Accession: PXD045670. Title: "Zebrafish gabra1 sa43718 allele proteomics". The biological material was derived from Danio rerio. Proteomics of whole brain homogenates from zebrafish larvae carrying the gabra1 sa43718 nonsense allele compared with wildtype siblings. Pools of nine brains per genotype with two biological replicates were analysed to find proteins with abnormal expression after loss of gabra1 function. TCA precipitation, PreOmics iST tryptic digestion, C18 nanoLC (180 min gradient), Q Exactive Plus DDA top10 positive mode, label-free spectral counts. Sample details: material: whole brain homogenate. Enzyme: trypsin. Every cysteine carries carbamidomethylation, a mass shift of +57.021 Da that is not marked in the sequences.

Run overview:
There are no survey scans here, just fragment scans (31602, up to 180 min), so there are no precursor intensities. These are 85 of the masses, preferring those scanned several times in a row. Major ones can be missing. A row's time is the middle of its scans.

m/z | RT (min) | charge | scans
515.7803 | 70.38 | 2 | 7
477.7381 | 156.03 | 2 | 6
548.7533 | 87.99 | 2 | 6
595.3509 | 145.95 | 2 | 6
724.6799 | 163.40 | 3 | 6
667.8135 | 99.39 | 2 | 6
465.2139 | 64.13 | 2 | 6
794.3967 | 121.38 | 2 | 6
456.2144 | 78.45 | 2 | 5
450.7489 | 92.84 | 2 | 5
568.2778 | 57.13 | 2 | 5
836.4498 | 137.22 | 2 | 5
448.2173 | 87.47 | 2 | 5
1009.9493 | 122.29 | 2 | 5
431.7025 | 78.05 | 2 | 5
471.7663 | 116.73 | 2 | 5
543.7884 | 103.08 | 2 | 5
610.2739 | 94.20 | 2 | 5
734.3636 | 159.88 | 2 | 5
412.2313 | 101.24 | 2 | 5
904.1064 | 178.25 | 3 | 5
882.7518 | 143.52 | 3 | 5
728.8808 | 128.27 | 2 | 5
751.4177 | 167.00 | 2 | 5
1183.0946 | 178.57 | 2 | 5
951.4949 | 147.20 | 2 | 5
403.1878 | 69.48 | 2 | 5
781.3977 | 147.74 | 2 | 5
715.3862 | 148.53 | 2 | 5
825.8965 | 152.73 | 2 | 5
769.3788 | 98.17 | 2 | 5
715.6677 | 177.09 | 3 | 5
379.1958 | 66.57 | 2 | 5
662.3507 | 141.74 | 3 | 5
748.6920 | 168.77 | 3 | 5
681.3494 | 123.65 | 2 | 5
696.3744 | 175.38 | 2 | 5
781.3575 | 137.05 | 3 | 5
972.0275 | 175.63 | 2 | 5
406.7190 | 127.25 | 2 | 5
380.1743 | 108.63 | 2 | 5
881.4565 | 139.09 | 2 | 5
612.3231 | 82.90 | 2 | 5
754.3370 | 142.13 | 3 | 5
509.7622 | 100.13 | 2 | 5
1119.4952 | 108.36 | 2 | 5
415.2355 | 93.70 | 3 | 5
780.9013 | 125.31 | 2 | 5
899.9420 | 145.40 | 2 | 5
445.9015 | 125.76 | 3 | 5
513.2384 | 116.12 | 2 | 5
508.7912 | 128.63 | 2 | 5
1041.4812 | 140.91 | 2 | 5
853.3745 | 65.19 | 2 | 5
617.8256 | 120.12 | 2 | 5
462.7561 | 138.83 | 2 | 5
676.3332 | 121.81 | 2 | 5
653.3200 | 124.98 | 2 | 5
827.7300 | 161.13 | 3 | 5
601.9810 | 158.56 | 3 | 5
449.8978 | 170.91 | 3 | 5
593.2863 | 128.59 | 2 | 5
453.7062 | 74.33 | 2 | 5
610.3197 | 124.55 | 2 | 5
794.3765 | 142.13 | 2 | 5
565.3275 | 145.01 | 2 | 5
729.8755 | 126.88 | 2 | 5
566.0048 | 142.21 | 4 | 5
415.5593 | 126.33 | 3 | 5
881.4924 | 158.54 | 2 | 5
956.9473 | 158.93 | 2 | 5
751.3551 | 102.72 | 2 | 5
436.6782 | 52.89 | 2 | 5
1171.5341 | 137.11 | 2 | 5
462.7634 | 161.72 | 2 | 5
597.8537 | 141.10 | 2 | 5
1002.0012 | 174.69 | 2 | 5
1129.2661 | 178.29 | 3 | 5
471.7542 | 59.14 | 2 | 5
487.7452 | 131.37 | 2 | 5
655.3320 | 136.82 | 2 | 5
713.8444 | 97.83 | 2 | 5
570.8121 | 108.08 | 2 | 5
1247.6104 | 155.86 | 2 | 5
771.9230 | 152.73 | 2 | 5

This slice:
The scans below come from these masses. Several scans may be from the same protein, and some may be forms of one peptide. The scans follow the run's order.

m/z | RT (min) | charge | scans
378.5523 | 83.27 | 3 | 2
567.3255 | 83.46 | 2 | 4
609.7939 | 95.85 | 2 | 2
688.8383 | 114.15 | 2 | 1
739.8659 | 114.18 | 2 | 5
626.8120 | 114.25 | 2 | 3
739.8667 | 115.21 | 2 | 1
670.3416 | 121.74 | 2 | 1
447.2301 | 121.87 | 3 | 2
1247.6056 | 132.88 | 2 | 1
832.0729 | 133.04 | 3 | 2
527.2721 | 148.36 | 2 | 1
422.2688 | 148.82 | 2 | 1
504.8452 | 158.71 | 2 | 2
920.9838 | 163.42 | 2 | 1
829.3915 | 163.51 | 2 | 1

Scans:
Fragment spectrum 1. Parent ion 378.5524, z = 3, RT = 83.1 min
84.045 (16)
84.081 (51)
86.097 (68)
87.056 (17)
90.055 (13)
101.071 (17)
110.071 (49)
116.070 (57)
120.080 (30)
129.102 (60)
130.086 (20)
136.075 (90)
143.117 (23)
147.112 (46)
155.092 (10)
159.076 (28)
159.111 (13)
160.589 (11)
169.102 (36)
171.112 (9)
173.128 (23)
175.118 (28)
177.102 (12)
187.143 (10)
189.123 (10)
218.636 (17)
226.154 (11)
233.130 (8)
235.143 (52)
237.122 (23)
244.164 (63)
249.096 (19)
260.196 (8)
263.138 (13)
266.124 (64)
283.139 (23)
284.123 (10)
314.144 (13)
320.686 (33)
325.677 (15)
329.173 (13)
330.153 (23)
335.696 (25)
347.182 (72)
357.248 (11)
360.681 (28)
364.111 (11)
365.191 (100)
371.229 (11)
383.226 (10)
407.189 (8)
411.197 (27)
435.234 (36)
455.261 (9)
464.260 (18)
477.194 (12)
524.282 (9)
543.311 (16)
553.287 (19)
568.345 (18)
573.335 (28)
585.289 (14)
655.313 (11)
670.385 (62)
Peptide candidates:
1. HQVVPGQQLK - very strong, 99%
Protein: NADH dehydrogenase [ubiquinone] 1 alpha subcomplex subunit 7 (ndufa7, Q6DGM9)
Peak annotations: imm. Q-NH3 (84.045) | imm. K-NH3 (84.081) | imm. L/I (86.097) | imm. Q (101.071) | imm. H (110.071) | y1-H2O (129.102) | y1-NH3 (130.086) | y1 (147.112) | b2-NH3 (249.096) | y2 (260.196) | b2 (266.124) | internal-PGQ (283.139) | internal-GQQ (314.144) | y6++ (335.696) | b3-H2O (347.182) | b3 (365.191) | y3-NH3 (371.229) | internal-PGQQ (411.197) | b4 (464.260) | internal-PGQQL (524.282) | y5 (573.335) | y6 (670.385)

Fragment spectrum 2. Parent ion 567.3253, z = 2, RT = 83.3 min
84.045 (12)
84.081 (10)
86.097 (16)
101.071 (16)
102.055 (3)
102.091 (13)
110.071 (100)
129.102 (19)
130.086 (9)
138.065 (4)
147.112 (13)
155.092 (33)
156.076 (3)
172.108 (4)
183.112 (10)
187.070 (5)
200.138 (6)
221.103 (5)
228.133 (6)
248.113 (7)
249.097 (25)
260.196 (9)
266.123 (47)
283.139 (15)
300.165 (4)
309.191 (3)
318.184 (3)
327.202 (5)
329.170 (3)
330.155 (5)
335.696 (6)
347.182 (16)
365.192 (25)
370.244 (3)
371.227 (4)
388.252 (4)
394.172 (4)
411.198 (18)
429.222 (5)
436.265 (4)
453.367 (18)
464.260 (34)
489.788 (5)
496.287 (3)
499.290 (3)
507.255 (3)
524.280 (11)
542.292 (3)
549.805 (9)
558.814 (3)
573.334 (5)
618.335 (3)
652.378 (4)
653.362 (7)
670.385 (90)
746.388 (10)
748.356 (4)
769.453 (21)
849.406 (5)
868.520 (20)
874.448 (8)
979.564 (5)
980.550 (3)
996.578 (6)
The same neutral mass as scan 1, at another charge and at about the same time. Recurring here: scan 1's b2, b3, b4, y1, y2, y5, y6 and y6++.
Peptide candidates:
1. HQVVPGQQLK - very strong, 99%
Protein: NADH dehydrogenase [ubiquinone] 1 alpha subcomplex subunit 7 (ndufa7, Q6DGM9)
Peak annotations: imm. Q-NH3 (84.045) | imm. K-NH3 (84.081) | imm. L/I (86.097) | imm. Q (101.071) | imm. H (110.071) | y1-H2O (129.102) | y1-NH3 (130.086) | y1 (147.112) | internal-QV-CO (200.138) | internal-QV (228.133) | b2-H2O (248.113) | b2-NH3 (249.097) | y2 (260.196) | b2 (266.123) | internal-PGQ (283.139) | internal-QVV (327.202) | y6++ (335.696) | b3-H2O (347.182) | b3 (365.192) | y3-H2O (370.244) | y3-NH3 (371.227) | y3 (388.252) | internal-PGQQ (411.198) | a4 (436.265) | b4 (464.260) | y4-NH3 (499.290) | internal-PGQQL (524.280) | precursor-NH3++ (558.814) | y5 (573.334) | b6 (618.335) | y6-NH3 (653.362) | y6 (670.385) | b7 (746.388) | y7 (769.453) | y8 (868.520) | b8 (874.448) | y9 (996.578)

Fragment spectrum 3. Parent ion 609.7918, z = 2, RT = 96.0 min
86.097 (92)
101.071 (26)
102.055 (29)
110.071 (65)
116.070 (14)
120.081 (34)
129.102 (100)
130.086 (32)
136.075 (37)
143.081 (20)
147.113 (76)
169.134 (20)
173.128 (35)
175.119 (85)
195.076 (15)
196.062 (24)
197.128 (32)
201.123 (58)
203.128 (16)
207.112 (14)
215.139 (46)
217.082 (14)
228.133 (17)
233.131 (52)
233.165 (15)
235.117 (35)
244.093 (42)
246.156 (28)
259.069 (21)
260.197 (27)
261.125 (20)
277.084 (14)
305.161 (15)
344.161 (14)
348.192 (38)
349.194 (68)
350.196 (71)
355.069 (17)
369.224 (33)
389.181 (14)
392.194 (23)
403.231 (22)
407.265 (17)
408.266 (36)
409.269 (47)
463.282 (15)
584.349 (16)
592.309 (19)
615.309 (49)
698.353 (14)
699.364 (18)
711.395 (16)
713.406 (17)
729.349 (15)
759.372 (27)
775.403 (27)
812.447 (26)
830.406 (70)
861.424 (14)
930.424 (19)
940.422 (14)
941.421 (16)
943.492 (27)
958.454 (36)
Peptide candidates:
1. M(+15.99)LQTNPDVER - very strong, 99%
Protein: Microsomal glutathione S-transferase 1 (mgst1.2, B0R1E9)
Peak annotations: imm. L/I (86.097) | imm. Q (101.071) | imm. E (102.055) | y1 (175.119) | b2-CH4SO (197.128) | a2 (233.131) | b2 (261.125) | b3 (389.181) | y3 (403.231) | y5 (615.309) | y6 (729.349) | y7 (830.406) | y8-NH3 (941.421) | y8 (958.454)

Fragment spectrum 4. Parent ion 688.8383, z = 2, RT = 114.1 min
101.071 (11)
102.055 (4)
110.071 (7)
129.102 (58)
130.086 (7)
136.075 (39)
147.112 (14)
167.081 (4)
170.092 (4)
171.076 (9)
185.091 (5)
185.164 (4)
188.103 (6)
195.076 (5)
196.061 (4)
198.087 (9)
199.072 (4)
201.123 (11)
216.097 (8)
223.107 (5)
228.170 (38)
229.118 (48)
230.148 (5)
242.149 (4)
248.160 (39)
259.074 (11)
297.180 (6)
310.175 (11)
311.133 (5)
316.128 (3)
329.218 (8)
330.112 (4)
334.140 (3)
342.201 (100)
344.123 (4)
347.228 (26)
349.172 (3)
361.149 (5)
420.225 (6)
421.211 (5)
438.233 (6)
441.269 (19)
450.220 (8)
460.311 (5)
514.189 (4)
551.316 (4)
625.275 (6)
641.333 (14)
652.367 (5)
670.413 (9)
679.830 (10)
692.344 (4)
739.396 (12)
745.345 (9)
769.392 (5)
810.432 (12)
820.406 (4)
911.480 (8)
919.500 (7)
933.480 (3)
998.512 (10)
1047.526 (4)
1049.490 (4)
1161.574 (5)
Peptide candidates:
1. QSYSTASTLQYK - very strong, 99%
Protein: Complement factor H (cfh, E2FHP4)
Peak annotations: a1 (101.071) | y1-H2O (129.102) | y1-NH3 (130.086) | imm. Y (136.075) | y1 (147.112) | a2 (188.103) | b2-H2O (198.087) | b2-NH3 (199.072) | b2 (216.097) | y2 (310.175) | b3-H2O (361.149) | y3-H2O (420.225) | y3-NH3 (421.211) | y3 (438.233) | y4 (551.316) | y5 (652.367) | precursor-H2O++ (679.830) | y6 (739.396) | y7 (810.432) | y8 (911.480) | y9 (998.512) | b10-H2O (1049.490) | y10 (1161.574)

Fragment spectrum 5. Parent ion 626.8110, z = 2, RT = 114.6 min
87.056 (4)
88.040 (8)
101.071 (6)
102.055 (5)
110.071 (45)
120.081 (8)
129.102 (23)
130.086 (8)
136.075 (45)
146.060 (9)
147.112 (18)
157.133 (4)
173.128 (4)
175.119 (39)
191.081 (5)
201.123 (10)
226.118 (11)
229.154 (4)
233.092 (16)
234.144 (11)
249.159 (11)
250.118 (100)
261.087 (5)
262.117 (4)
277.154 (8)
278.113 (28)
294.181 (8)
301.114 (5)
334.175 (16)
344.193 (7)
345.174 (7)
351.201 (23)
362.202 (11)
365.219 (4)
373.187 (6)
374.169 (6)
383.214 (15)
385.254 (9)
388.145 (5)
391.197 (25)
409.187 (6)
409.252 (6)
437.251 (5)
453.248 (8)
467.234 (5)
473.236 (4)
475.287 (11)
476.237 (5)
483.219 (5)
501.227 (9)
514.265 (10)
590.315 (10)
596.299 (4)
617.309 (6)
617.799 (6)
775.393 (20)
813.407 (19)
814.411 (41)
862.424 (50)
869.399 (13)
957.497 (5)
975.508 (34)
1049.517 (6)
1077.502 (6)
Peptide candidates:
1. NYLSGQDLQSK - very strong, 99%
Protein: NADH dehydrogenase [ubiquinone] 1 alpha subcomplex subunit 7 (ndufa7, Q6DGM9)
Peak annotations: a1 (87.056) | imm. D (88.040) | imm. Q (101.071) | y1-H2O (129.102) | y1-NH3 (130.086) | imm. Y (136.075) | y1 (147.112) | internal-LS-CO (173.128) | internal-LS (201.123) | y2 (234.144) | internal-YL-CO (249.159) | a2 (250.118) | b2-NH3 (261.087) | internal-YL (277.154) | b2 (278.113) | internal-GQD (301.114) | y3-H2O (344.193) | y3-NH3 (345.174) | y3 (362.202) | b3-H2O (373.187) | b3-NH3 (374.169) | internal-SGQD (388.145) | b3 (391.197) | y4 (475.287) | y5 (590.315) | precursor-H2O++ (617.799) | y7 (775.393) | y8 (862.424) | y9-H2O (957.497) | y9 (975.508)

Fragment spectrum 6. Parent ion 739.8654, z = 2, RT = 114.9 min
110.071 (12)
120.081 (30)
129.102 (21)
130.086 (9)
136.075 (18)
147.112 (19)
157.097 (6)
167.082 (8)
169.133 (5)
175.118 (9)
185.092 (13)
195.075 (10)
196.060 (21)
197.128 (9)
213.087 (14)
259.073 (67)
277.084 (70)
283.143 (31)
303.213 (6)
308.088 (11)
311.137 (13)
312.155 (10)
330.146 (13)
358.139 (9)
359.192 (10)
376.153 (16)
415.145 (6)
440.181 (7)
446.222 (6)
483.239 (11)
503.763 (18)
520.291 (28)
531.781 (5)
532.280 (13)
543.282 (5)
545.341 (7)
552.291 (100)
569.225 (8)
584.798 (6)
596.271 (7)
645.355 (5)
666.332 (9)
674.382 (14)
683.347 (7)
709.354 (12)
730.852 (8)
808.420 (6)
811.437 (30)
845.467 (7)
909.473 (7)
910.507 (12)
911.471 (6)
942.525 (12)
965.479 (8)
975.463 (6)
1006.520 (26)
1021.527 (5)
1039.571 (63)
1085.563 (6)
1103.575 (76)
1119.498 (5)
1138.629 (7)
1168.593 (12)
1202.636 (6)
Peptide candidates:
1. EM(+15.99)VPPTVIM(+15.99)SSQK - very strong, 99%
Protein: NADH dehydrogenase [ubiquinone] 1 alpha subcomplex subunit 7 (ndufa7, Q6DGM9)
Peak annotations: y1-H2O (129.102) | y1-NH3 (130.086) | y1 (147.112) | internal-VP-CO (169.133) | internal-VP (197.128) | b2-CH4SO (213.087) | b2-H2O (259.073) | b2 (277.084) | b3-CH4SO (312.155) | b3-H2O (358.139) | b3 (376.153) | y9++ (503.763) | y10-CH4SO++ (520.291) | y10-H2O++ (543.282) | y10++ (552.291) | y5 (596.271) | y6-CH4SO (645.355) | y12-H2O++ (666.332) | y6 (709.354) | precursor-H2O++ (730.852) | y7 (808.420) | y8-CH4SO (845.467) | y8 (909.473) | y9-CH4SO (942.525) | y9 (1006.520) | y10-CH4SO (1039.571) | y10-H2O (1085.563) | y10 (1103.575) | y11 (1202.636)
Further peaks fit a co-eluting peptide: FYEEVHELERK (2+, m/z 739.87): y2 (303.213) | b2 (311.137) | b3 (440.181) | y4 (545.341) | b4 (569.225) | y5 (674.382) | y6 (811.437) | y7 (910.507) | y9 (1168.593)

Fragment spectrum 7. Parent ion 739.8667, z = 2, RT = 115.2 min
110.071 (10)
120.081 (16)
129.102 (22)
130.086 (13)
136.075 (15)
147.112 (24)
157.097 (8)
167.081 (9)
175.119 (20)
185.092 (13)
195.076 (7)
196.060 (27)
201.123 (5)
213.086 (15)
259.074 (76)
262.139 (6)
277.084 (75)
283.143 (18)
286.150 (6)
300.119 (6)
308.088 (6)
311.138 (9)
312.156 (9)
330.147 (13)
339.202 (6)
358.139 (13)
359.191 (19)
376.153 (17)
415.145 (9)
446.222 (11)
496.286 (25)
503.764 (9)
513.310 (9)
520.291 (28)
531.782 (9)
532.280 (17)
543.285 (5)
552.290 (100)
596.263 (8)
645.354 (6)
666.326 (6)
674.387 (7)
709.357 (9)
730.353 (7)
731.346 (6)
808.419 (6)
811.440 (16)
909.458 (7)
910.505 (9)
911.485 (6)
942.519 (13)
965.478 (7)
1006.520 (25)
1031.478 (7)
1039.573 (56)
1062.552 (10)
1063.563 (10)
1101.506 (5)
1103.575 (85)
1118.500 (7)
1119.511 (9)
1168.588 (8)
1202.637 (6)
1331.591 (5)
The same precursor as scan 6 and at about the same time. Shared peaks include scan 6's y5, y6, y7, y9, y9++, y10, y10++ and y11.
Peptide candidates:
1. EM(+15.99)VPPTVIM(+15.99)SSQK - very strong, 99%
Protein: NADH dehydrogenase [ubiquinone] 1 alpha subcomplex subunit 7 (ndufa7, Q6DGM9)
Peak annotations: y1-H2O (129.102) | y1-NH3 (130.086) | y1 (147.112) | internal-TV (201.123) | b2-CH4SO (213.086) | b2-H2O (259.074) | b2 (277.084) | b3-CH4SO (312.156) | b3-H2O (358.139) | b3 (376.153) | y9++ (503.764) | y10-CH4SO++ (520.291) | y10-H2O++ (543.285) | y10++ (552.290) | y5 (596.263) | y6-CH4SO (645.354) | y6 (709.357) | precursor-NH3++ (731.346) | y7 (808.419) | y9-CH4SO (942.519) | y9 (1006.520) | y10-CH4SO (1039.573) | y10 (1103.575) | y11 (1202.637)

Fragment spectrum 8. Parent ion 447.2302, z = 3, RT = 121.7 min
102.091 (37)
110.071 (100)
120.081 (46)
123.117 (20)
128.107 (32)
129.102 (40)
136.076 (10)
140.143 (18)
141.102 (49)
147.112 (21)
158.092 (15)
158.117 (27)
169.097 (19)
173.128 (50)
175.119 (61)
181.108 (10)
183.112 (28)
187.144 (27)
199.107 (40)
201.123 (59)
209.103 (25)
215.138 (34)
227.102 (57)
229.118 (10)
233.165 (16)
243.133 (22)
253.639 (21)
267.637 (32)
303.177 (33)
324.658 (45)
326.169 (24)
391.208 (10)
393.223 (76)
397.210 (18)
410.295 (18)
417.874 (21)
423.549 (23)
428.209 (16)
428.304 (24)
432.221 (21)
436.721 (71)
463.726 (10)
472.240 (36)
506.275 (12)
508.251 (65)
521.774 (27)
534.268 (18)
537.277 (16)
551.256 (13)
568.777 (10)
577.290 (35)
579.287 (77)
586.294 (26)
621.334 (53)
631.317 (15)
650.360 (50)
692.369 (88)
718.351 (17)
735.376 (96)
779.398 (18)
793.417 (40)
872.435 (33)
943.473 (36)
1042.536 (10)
Peptide candidates:
1. APEVAHNLDFAR - very strong, 99%
Protein: Caprin-1a isoform X1 (caprin1a, A0ACD6B5T4)
Peak annotations: imm. H (110.071) | imm. F (120.081) | a2 (141.102) | y1-NH3 (158.092) | b2 (169.097) | y1 (175.119) | internal-AH-CO (181.108) | internal-PE-CO (199.107) | internal-EV-CO (201.123) | internal-AH (209.103) | internal-PE (227.102) | internal-EV (229.118) | internal-PEV (326.169) | y3 (393.223) | b4 (397.210) | y11+++ (423.549) | y7-NH3++ (428.209) | y7++ (436.721) | y8-NH3++ (463.726) | y8++ (472.240) | y4 (508.251) | y9++ (521.774) | internal-PEVAH (534.268) | y10-H2O++ (577.290) | y10++ (586.294) | y5 (621.334) | y6-NH3 (718.351) | y6 (735.376) | y7 (872.435) | y8 (943.473) | y9 (1042.536)

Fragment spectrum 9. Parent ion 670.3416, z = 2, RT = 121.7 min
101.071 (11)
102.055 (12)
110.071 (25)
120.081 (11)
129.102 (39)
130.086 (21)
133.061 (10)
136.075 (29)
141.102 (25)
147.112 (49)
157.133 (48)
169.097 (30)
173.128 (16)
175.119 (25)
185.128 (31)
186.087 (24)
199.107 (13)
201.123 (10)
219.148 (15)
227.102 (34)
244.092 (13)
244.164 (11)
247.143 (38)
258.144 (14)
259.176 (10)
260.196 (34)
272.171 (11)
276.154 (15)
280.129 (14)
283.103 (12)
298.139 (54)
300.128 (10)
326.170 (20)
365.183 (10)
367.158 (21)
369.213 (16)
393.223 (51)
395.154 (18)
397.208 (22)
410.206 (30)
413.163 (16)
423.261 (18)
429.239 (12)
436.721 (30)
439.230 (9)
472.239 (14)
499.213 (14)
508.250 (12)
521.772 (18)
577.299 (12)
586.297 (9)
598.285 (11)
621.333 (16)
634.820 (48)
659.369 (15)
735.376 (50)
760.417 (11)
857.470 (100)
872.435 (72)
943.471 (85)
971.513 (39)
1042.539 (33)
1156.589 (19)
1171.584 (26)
The same neutral mass as scan 8, at another charge and at about the same time. The peaks in common include scan 8's y6, y7, y7++, y8, y8++, y9, y9++ and y10++.
Peptide candidates:
1. APEVAHNLDFAR - very strong, 99%
Protein: Caprin-1a isoform X1 (caprin1a, A0ACD6B5T4)
Peak annotations: imm. E (102.055) | imm. H (110.071) | imm. F (120.081) | a2 (141.102) | b2 (169.097) | y1 (175.119) | internal-PE-CO (199.107) | internal-PE (227.102) | b3-H2O (280.129) | b3 (298.139) | internal-PEV (326.170) | a4 (369.213) | y3 (393.223) | b4 (397.208) | y7++ (436.721) | y8++ (472.239) | y4 (508.250) | y9++ (521.772) | y10++ (586.297) | y5 (621.333) | y11++ (634.820) | y6 (735.376) | y7 (872.435) | y8 (943.471) | y9 (1042.539) | y10 (1171.584)
Further peaks fit a co-eluting peptide: ALGQNPTNADVLK (2+, m/z 670.86): y1 (147.112) | b2 (185.128) | y2 (260.196) | y6 (659.369) | y7 (760.417) | y8 (857.470) | y9 (971.513) | y11 (1156.589)

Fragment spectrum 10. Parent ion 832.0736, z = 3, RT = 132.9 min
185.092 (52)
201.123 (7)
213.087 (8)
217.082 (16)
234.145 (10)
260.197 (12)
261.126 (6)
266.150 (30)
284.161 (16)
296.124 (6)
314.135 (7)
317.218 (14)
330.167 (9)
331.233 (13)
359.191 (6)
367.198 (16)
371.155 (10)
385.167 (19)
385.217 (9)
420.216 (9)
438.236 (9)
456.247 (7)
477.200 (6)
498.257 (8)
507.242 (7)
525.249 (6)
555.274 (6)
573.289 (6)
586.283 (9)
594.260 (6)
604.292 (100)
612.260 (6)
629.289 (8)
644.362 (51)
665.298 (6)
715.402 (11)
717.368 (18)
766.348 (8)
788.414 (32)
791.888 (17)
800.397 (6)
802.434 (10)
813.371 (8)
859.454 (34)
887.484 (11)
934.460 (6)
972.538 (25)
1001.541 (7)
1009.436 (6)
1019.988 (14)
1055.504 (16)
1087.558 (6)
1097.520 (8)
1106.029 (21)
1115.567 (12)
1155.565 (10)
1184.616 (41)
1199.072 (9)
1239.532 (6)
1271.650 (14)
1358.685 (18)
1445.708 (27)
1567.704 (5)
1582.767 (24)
Peptide candidates:
1. PSVTAGDNAVHSSSPDLGSAPSEALK - very strong, 99%
Protein: Caprin-1a isoform X1 (caprin1a, A0ACD6B5T4)
Peak annotations: b2 (185.092) | internal-VT (201.123) | internal-PD (213.087) | y2 (260.197) | b3-H2O (266.150) | b3 (284.161) | internal-PSE-H2O (296.124) | internal-PSE (314.135) | y3 (331.233) | internal-SVTA (359.191) | b4-H2O (367.198) | b5-H2O (438.236) | b5 (456.247) | internal-PSEAL (498.257) | b11++ (525.249) | y6 (644.362) | y7 (715.402) | y16++ (791.888) | y8 (802.434) | b9 (813.371) | y9 (859.454) | y10 (972.538) | y21++ (1019.988) | y22++ (1055.504) | y11 (1087.558) | y23-NH3++ (1097.520) | y23++ (1106.029) | y24++ (1155.565) | y12 (1184.616) | y25++ (1199.072) | y13 (1271.650) | y14 (1358.685) | y15 (1445.708) | y16 (1582.767)
Further peaks fit a co-eluting peptide: SELM(+15.99)ANNVALPSADSK (2+, m/z 831.91): b2 (217.082) | y2 (234.145) | b3 (330.167) | b4 (477.200) | y5 (507.242) | y6 (604.292) | y8 (788.414) | y9 (887.484) | y11 (1115.567)

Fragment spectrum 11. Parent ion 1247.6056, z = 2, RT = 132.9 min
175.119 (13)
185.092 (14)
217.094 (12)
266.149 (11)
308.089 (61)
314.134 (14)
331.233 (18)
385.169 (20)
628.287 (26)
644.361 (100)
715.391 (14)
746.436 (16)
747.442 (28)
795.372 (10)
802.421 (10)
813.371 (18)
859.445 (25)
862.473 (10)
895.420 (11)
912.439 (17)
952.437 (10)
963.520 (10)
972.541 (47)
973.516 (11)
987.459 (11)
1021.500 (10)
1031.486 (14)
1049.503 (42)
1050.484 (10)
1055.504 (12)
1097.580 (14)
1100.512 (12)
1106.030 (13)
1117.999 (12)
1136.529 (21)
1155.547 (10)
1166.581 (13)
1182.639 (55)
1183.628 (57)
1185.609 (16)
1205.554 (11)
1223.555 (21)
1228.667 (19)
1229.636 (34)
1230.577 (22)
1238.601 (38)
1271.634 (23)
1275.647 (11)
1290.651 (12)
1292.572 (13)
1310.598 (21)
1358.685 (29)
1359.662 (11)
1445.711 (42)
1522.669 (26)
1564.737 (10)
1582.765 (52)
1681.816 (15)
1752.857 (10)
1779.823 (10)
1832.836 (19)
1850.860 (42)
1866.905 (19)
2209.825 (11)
The same neutral mass as scan 10, at another charge and at about the same time. Shared peaks include that scan's y10, y13, y14, y15, y16, y22++, y23++ and y24++.
Peptide candidates:
1. PSVTAGDNAVHSSSPDLGSAPSEALK - very strong, 99%
Protein: Caprin-1a isoform X1 (caprin1a, A0ACD6B5T4)
Peak annotations: b2 (185.092) | b3-H2O (266.149) | internal-PSE (314.134) | y3 (331.233) | internal-APSE (385.169) | b7 (628.287) | y6 (644.361) | y7 (715.391) | b9-H2O (795.372) | y8 (802.421) | b9 (813.371) | y9 (859.445) | b10-NH3 (895.420) | b10 (912.439) | y10 (972.541) | a11 (1021.500) | b11-H2O (1031.486) | b11 (1049.503) | y22++ (1055.504) | y23++ (1106.030) | b24++ (1117.999) | b12 (1136.529) | y24++ (1155.547) | b13-H2O (1205.554) | b13 (1223.555) | precursor-H2O++ (1238.601) | y13 (1271.634) | b14-H2O (1292.572) | b14 (1310.598) | y14 (1358.685) | y15 (1445.711) | b16 (1522.669) | y16-H2O (1564.737) | y16 (1582.765) | y17 (1681.816) | y18 (1752.857) | b19 (1779.823) | b20-H2O (1832.836) | b20 (1850.860) | y19 (1866.905)

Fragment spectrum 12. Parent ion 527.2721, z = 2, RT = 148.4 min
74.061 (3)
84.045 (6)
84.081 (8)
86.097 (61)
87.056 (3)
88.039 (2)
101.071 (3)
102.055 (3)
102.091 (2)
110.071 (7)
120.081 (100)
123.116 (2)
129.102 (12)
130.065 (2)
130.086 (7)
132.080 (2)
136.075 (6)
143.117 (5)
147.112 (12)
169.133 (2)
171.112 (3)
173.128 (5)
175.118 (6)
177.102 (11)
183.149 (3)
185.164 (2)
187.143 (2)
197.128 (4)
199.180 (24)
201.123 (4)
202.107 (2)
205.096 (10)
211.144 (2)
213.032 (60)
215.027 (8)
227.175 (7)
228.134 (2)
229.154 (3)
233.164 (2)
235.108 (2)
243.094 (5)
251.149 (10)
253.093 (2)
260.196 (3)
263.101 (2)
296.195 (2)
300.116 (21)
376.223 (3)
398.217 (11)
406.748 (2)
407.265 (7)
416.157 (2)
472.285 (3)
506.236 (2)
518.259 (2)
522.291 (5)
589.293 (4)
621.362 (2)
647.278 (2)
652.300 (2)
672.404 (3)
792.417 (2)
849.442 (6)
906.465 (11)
Peptide candidates:
1. FGGGNVDFLK - very strong, 99%
Protein: Trifunctional enzyme subunit alpha, mitochondrial (hadhaa, A7YT47)
Peak annotations: imm. K-NH3 (84.081) | imm. L/I (86.097) | imm. N (87.056) | imm. D (88.039) | imm. F (120.081) | y1-H2O (129.102) | y1-NH3 (130.086) | y1 (147.112) | a2 (177.102) | b2 (205.096) | internal-DF-CO (235.108) | y2 (260.196) | internal-DF (263.101) | y3 (407.265) | b5-NH3 (416.157) | y4 (522.291) | y5 (621.362) | b7 (647.278) | y7 (792.417) | y8 (849.442) | y9 (906.465)

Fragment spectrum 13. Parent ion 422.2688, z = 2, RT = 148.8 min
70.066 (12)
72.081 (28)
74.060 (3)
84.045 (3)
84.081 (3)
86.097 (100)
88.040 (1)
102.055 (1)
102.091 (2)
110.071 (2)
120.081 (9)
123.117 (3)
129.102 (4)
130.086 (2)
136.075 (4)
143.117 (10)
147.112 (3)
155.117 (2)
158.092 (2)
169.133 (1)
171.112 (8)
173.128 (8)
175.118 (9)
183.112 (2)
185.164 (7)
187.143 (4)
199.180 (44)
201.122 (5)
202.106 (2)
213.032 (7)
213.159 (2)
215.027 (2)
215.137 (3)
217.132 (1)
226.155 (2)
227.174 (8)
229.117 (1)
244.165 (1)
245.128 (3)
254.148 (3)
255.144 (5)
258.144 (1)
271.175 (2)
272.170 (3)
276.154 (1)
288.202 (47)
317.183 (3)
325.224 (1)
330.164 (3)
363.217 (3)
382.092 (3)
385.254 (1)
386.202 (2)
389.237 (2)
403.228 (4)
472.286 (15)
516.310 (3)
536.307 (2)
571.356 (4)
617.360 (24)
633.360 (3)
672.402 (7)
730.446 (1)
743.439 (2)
Peptide candidates:
1. LITLDIR - strong, 90%
2. IILTDLR - very weak, 5%
Different peptides fit this precursor.
Protein: Myelin-associated glycoprotein isoform X1 (mag, A0AC58HAT3)
Peak annotations for the first candidate: imm. T (74.060) | imm. L/I (86.097) | imm. D (88.040) | y1-NH3 (158.092) | y1 (175.118) | internal-IT-CO (187.143) | a2 (199.180) | internal-LD-CO (201.122) | internal-IT (215.137) | b2 (227.174) | internal-LD (229.117) | y2-NH3 (271.175) | y2 (288.202) | internal-TLD (330.164) | y3-NH3 (386.202) | y3 (403.228) | y4 (516.310) | y5 (617.360) | y6 (730.446)

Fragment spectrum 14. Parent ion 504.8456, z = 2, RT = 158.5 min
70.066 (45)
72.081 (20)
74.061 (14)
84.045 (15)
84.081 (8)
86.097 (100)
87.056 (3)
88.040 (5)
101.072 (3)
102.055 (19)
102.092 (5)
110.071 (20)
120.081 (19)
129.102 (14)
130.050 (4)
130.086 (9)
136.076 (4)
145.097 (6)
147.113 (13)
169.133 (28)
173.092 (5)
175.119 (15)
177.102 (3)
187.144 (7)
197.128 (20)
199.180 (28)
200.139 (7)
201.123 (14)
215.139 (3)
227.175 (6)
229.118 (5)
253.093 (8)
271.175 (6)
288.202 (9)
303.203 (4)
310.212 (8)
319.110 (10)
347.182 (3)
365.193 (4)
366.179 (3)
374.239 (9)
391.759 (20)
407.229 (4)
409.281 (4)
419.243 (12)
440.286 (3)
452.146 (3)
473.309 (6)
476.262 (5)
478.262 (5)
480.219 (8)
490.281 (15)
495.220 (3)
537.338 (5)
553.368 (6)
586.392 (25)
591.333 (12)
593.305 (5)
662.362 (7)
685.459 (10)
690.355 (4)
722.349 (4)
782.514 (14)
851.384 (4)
Peptide candidates:
1. LLPVLVAGVK - very strong, 99%
Protein: Importin-4 (ipo4, F1QIP3)
Peak annotations: imm. P (70.066) | imm. V (72.081) | imm. K-NH3 (84.081) | imm. L/I (86.097) | y1-H2O (129.102) | y1-NH3 (130.086) | y1 (147.113) | internal-PV-CO (169.133) | internal-PV (197.128) | a2 (199.180) | b2 (227.175) | y3 (303.203) | internal-LPV (310.212) | y4 (374.239) | y8++ (391.759) | internal-PVLV (409.281) | y5 (473.309) | internal-PVLVAG (537.338) | y6 (586.392) | y7 (685.459) | y8 (782.514)

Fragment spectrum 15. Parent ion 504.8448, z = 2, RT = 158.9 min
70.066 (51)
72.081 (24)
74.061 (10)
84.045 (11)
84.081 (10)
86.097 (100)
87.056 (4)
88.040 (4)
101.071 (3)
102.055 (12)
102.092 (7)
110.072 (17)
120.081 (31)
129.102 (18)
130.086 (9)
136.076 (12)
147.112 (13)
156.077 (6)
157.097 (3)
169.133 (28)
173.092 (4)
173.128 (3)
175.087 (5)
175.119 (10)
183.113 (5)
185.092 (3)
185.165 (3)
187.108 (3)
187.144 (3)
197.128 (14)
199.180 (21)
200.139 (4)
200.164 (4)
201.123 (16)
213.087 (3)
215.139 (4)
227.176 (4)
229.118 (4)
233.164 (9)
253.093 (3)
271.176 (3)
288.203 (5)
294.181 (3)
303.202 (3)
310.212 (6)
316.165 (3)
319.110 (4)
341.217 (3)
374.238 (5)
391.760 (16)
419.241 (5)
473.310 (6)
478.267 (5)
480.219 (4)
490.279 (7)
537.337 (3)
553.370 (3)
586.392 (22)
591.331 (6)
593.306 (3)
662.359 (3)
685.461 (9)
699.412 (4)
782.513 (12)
Same precursor as scan 14 and at about the same time. Recurring here: that scan's y1, y3, y4, y5, y6, y7, y8 and y8++.
Peptide candidates:
1. LLPVLVAGVK - very strong, 99%
Protein: Importin-4 (ipo4, F1QIP3)
Peak annotations: imm. P (70.066) | imm. V (72.081) | imm. K-NH3 (84.081) | imm. L/I (86.097) | y1-H2O (129.102) | y1-NH3 (130.086) | y1 (147.112) | internal-GV (157.097) | internal-PV-CO (169.133) | internal-PV (197.128) | a2 (199.180) | b2 (227.176) | y3 (303.202) | internal-LPV (310.212) | internal-LVAG (341.217) | y4 (374.238) | y8++ (391.760) | y5 (473.310) | internal-PVLVAG (537.337) | y6 (586.392) | y7 (685.461) | y8 (782.513)

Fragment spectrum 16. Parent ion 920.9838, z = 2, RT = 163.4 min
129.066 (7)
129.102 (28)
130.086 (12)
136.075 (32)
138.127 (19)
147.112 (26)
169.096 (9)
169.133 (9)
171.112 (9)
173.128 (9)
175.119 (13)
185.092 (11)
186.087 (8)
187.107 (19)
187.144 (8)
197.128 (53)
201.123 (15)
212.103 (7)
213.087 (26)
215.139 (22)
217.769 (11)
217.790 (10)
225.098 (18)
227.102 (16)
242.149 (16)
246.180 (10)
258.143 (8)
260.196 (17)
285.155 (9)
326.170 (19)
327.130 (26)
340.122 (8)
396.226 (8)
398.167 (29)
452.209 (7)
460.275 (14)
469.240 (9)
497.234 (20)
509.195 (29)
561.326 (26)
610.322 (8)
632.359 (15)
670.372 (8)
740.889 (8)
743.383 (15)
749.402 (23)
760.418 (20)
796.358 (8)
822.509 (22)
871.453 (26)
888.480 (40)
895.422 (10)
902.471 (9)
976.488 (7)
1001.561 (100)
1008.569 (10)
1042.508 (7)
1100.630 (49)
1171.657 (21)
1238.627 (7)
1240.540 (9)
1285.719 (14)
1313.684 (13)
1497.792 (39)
Peptide candidates:
1. LTEPDNAVIQQATAELK - very strong, 99%
Protein: Importin-4 (ipo4, F1QIP3)
Peak annotations: y1-H2O (129.102) | y1-NH3 (130.086) | y1 (147.112) | internal-AV (171.112) | internal-PD-CO (185.092) | internal-NA (186.087) | a2 (187.144) | b2-H2O (197.128) | internal-PD (213.087) | b2 (215.139) | internal-EP (227.102) | internal-IQ (242.149) | y2 (260.196) | internal-NAV (285.155) | b3-H2O (326.170) | internal-PDN (327.130) | internal-PDNA (398.167) | y4 (460.275) | internal-PDNAV (497.234) | y5 (561.326) | internal-PDNAVI (610.322) | y6 (632.359) | y14-NH3++ (740.889) | y7-NH3 (743.383) | y14++ (749.402) | y7 (760.418) | y8-NH3 (871.453) | y8 (888.480) | y9 (1001.561) | y10 (1100.630) | y11 (1171.657) | y12 (1285.719) | y14 (1497.792)

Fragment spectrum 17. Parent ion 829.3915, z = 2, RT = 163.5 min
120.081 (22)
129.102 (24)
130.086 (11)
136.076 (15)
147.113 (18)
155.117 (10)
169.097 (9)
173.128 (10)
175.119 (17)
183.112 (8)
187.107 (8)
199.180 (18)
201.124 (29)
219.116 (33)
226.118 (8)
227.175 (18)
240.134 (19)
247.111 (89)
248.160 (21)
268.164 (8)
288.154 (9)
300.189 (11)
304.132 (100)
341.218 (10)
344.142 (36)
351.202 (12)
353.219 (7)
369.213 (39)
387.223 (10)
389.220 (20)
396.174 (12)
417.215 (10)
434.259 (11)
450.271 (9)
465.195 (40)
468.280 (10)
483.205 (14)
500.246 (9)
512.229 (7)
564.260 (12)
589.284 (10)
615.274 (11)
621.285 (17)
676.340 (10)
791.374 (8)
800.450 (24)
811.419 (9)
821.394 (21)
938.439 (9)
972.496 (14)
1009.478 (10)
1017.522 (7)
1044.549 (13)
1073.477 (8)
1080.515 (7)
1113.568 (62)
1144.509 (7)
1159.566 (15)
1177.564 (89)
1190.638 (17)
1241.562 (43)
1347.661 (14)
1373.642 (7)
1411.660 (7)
Peptide candidates:
1. M(+15.99)VGLPAAFDMM(+31.99)LTGR - very weak, 20%
2. M(+15.99)VGLPAAFDM(+31.99)MLTGR - very weak, 20%
The peaks do not settle the modification site.
Protein: Trifunctional enzyme subunit alpha, mitochondrial (hadhaa, A7YT47), if the peptide is right
Peak annotations for the first candidate: imm. F (120.081) | y1 (175.119) | b2-CH4SO (183.112) | a2 (219.116) | b3-CH4SO (240.134) | b2 (247.111) | internal-GLP (268.164) | b3 (304.132) | b4-CH4SO (353.219) | a4 (389.220) | b4 (417.215) | b5-CH4SO (450.271) | y11++ (621.285) | y9 (1073.477) | y10 (1144.509) | y11 (1241.562) | y13 (1411.660)

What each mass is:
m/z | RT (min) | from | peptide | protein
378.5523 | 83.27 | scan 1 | HQVVPGQQLK | ndufa7
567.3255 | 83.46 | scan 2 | HQVVPGQQLK | ndufa7
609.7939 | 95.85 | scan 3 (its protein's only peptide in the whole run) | M(+15.99)LQTNPDVER | mgst1.2 (rests on one peptide)
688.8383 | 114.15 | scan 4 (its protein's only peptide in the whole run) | QSYSTASTLQYK | cfh (rests on one peptide)
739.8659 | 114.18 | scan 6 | EM(+15.99)VPPTVIM(+15.99)SSQK | ndufa7
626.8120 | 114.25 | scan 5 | NYLSGQDLQSK | ndufa7
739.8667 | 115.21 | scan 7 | EM(+15.99)VPPTVIM(+15.99)SSQK | ndufa7
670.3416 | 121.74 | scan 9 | APEVAHNLDFAR | caprin1a
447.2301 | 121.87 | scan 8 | APEVAHNLDFAR | caprin1a
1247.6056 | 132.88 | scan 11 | PSVTAGDNAVHSSSPDLGSAPSEALK | caprin1a
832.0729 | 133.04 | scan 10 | PSVTAGDNAVHSSSPDLGSAPSEALK | caprin1a
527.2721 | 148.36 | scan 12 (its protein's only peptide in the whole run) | FGGGNVDFLK | hadhaa (rests on one peptide)
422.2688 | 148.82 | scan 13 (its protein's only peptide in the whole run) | LITLDIR | mag (rests on one peptide)
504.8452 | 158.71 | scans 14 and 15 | LLPVLVAGVK | ipo4
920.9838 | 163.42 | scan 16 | LTEPDNAVIQQATAELK | ipo4
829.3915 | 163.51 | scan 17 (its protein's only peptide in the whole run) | M(+15.99)VGLPAAFDMM(+31.99)LTGR (only a guess) | hadhaa, if the peptide is right (rests on one peptide)

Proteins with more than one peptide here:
- Scans 1, 2, 5, 6 and 7: 3 peptides of NADH dehydrogenase [ubiquinone] 1 alpha subcomplex subunit 7 (ndufa7, Q6DGM9). These scans cover residues 13-23, 62-74 and 88-97 of its 104 residues.
- Scans 8, 9, 10 and 11: 2 peptides of Caprin-1a isoform X1 (caprin1a, A0ACD6B5T4). These scans cover residues 2-27 and 71-82 of its 670 residues.
- Scans 14, 15 and 16: 2 peptides of Importin-4 (ipo4, F1QIP3). These scans cover residues 12-28 and 904-913 of its 1085 residues.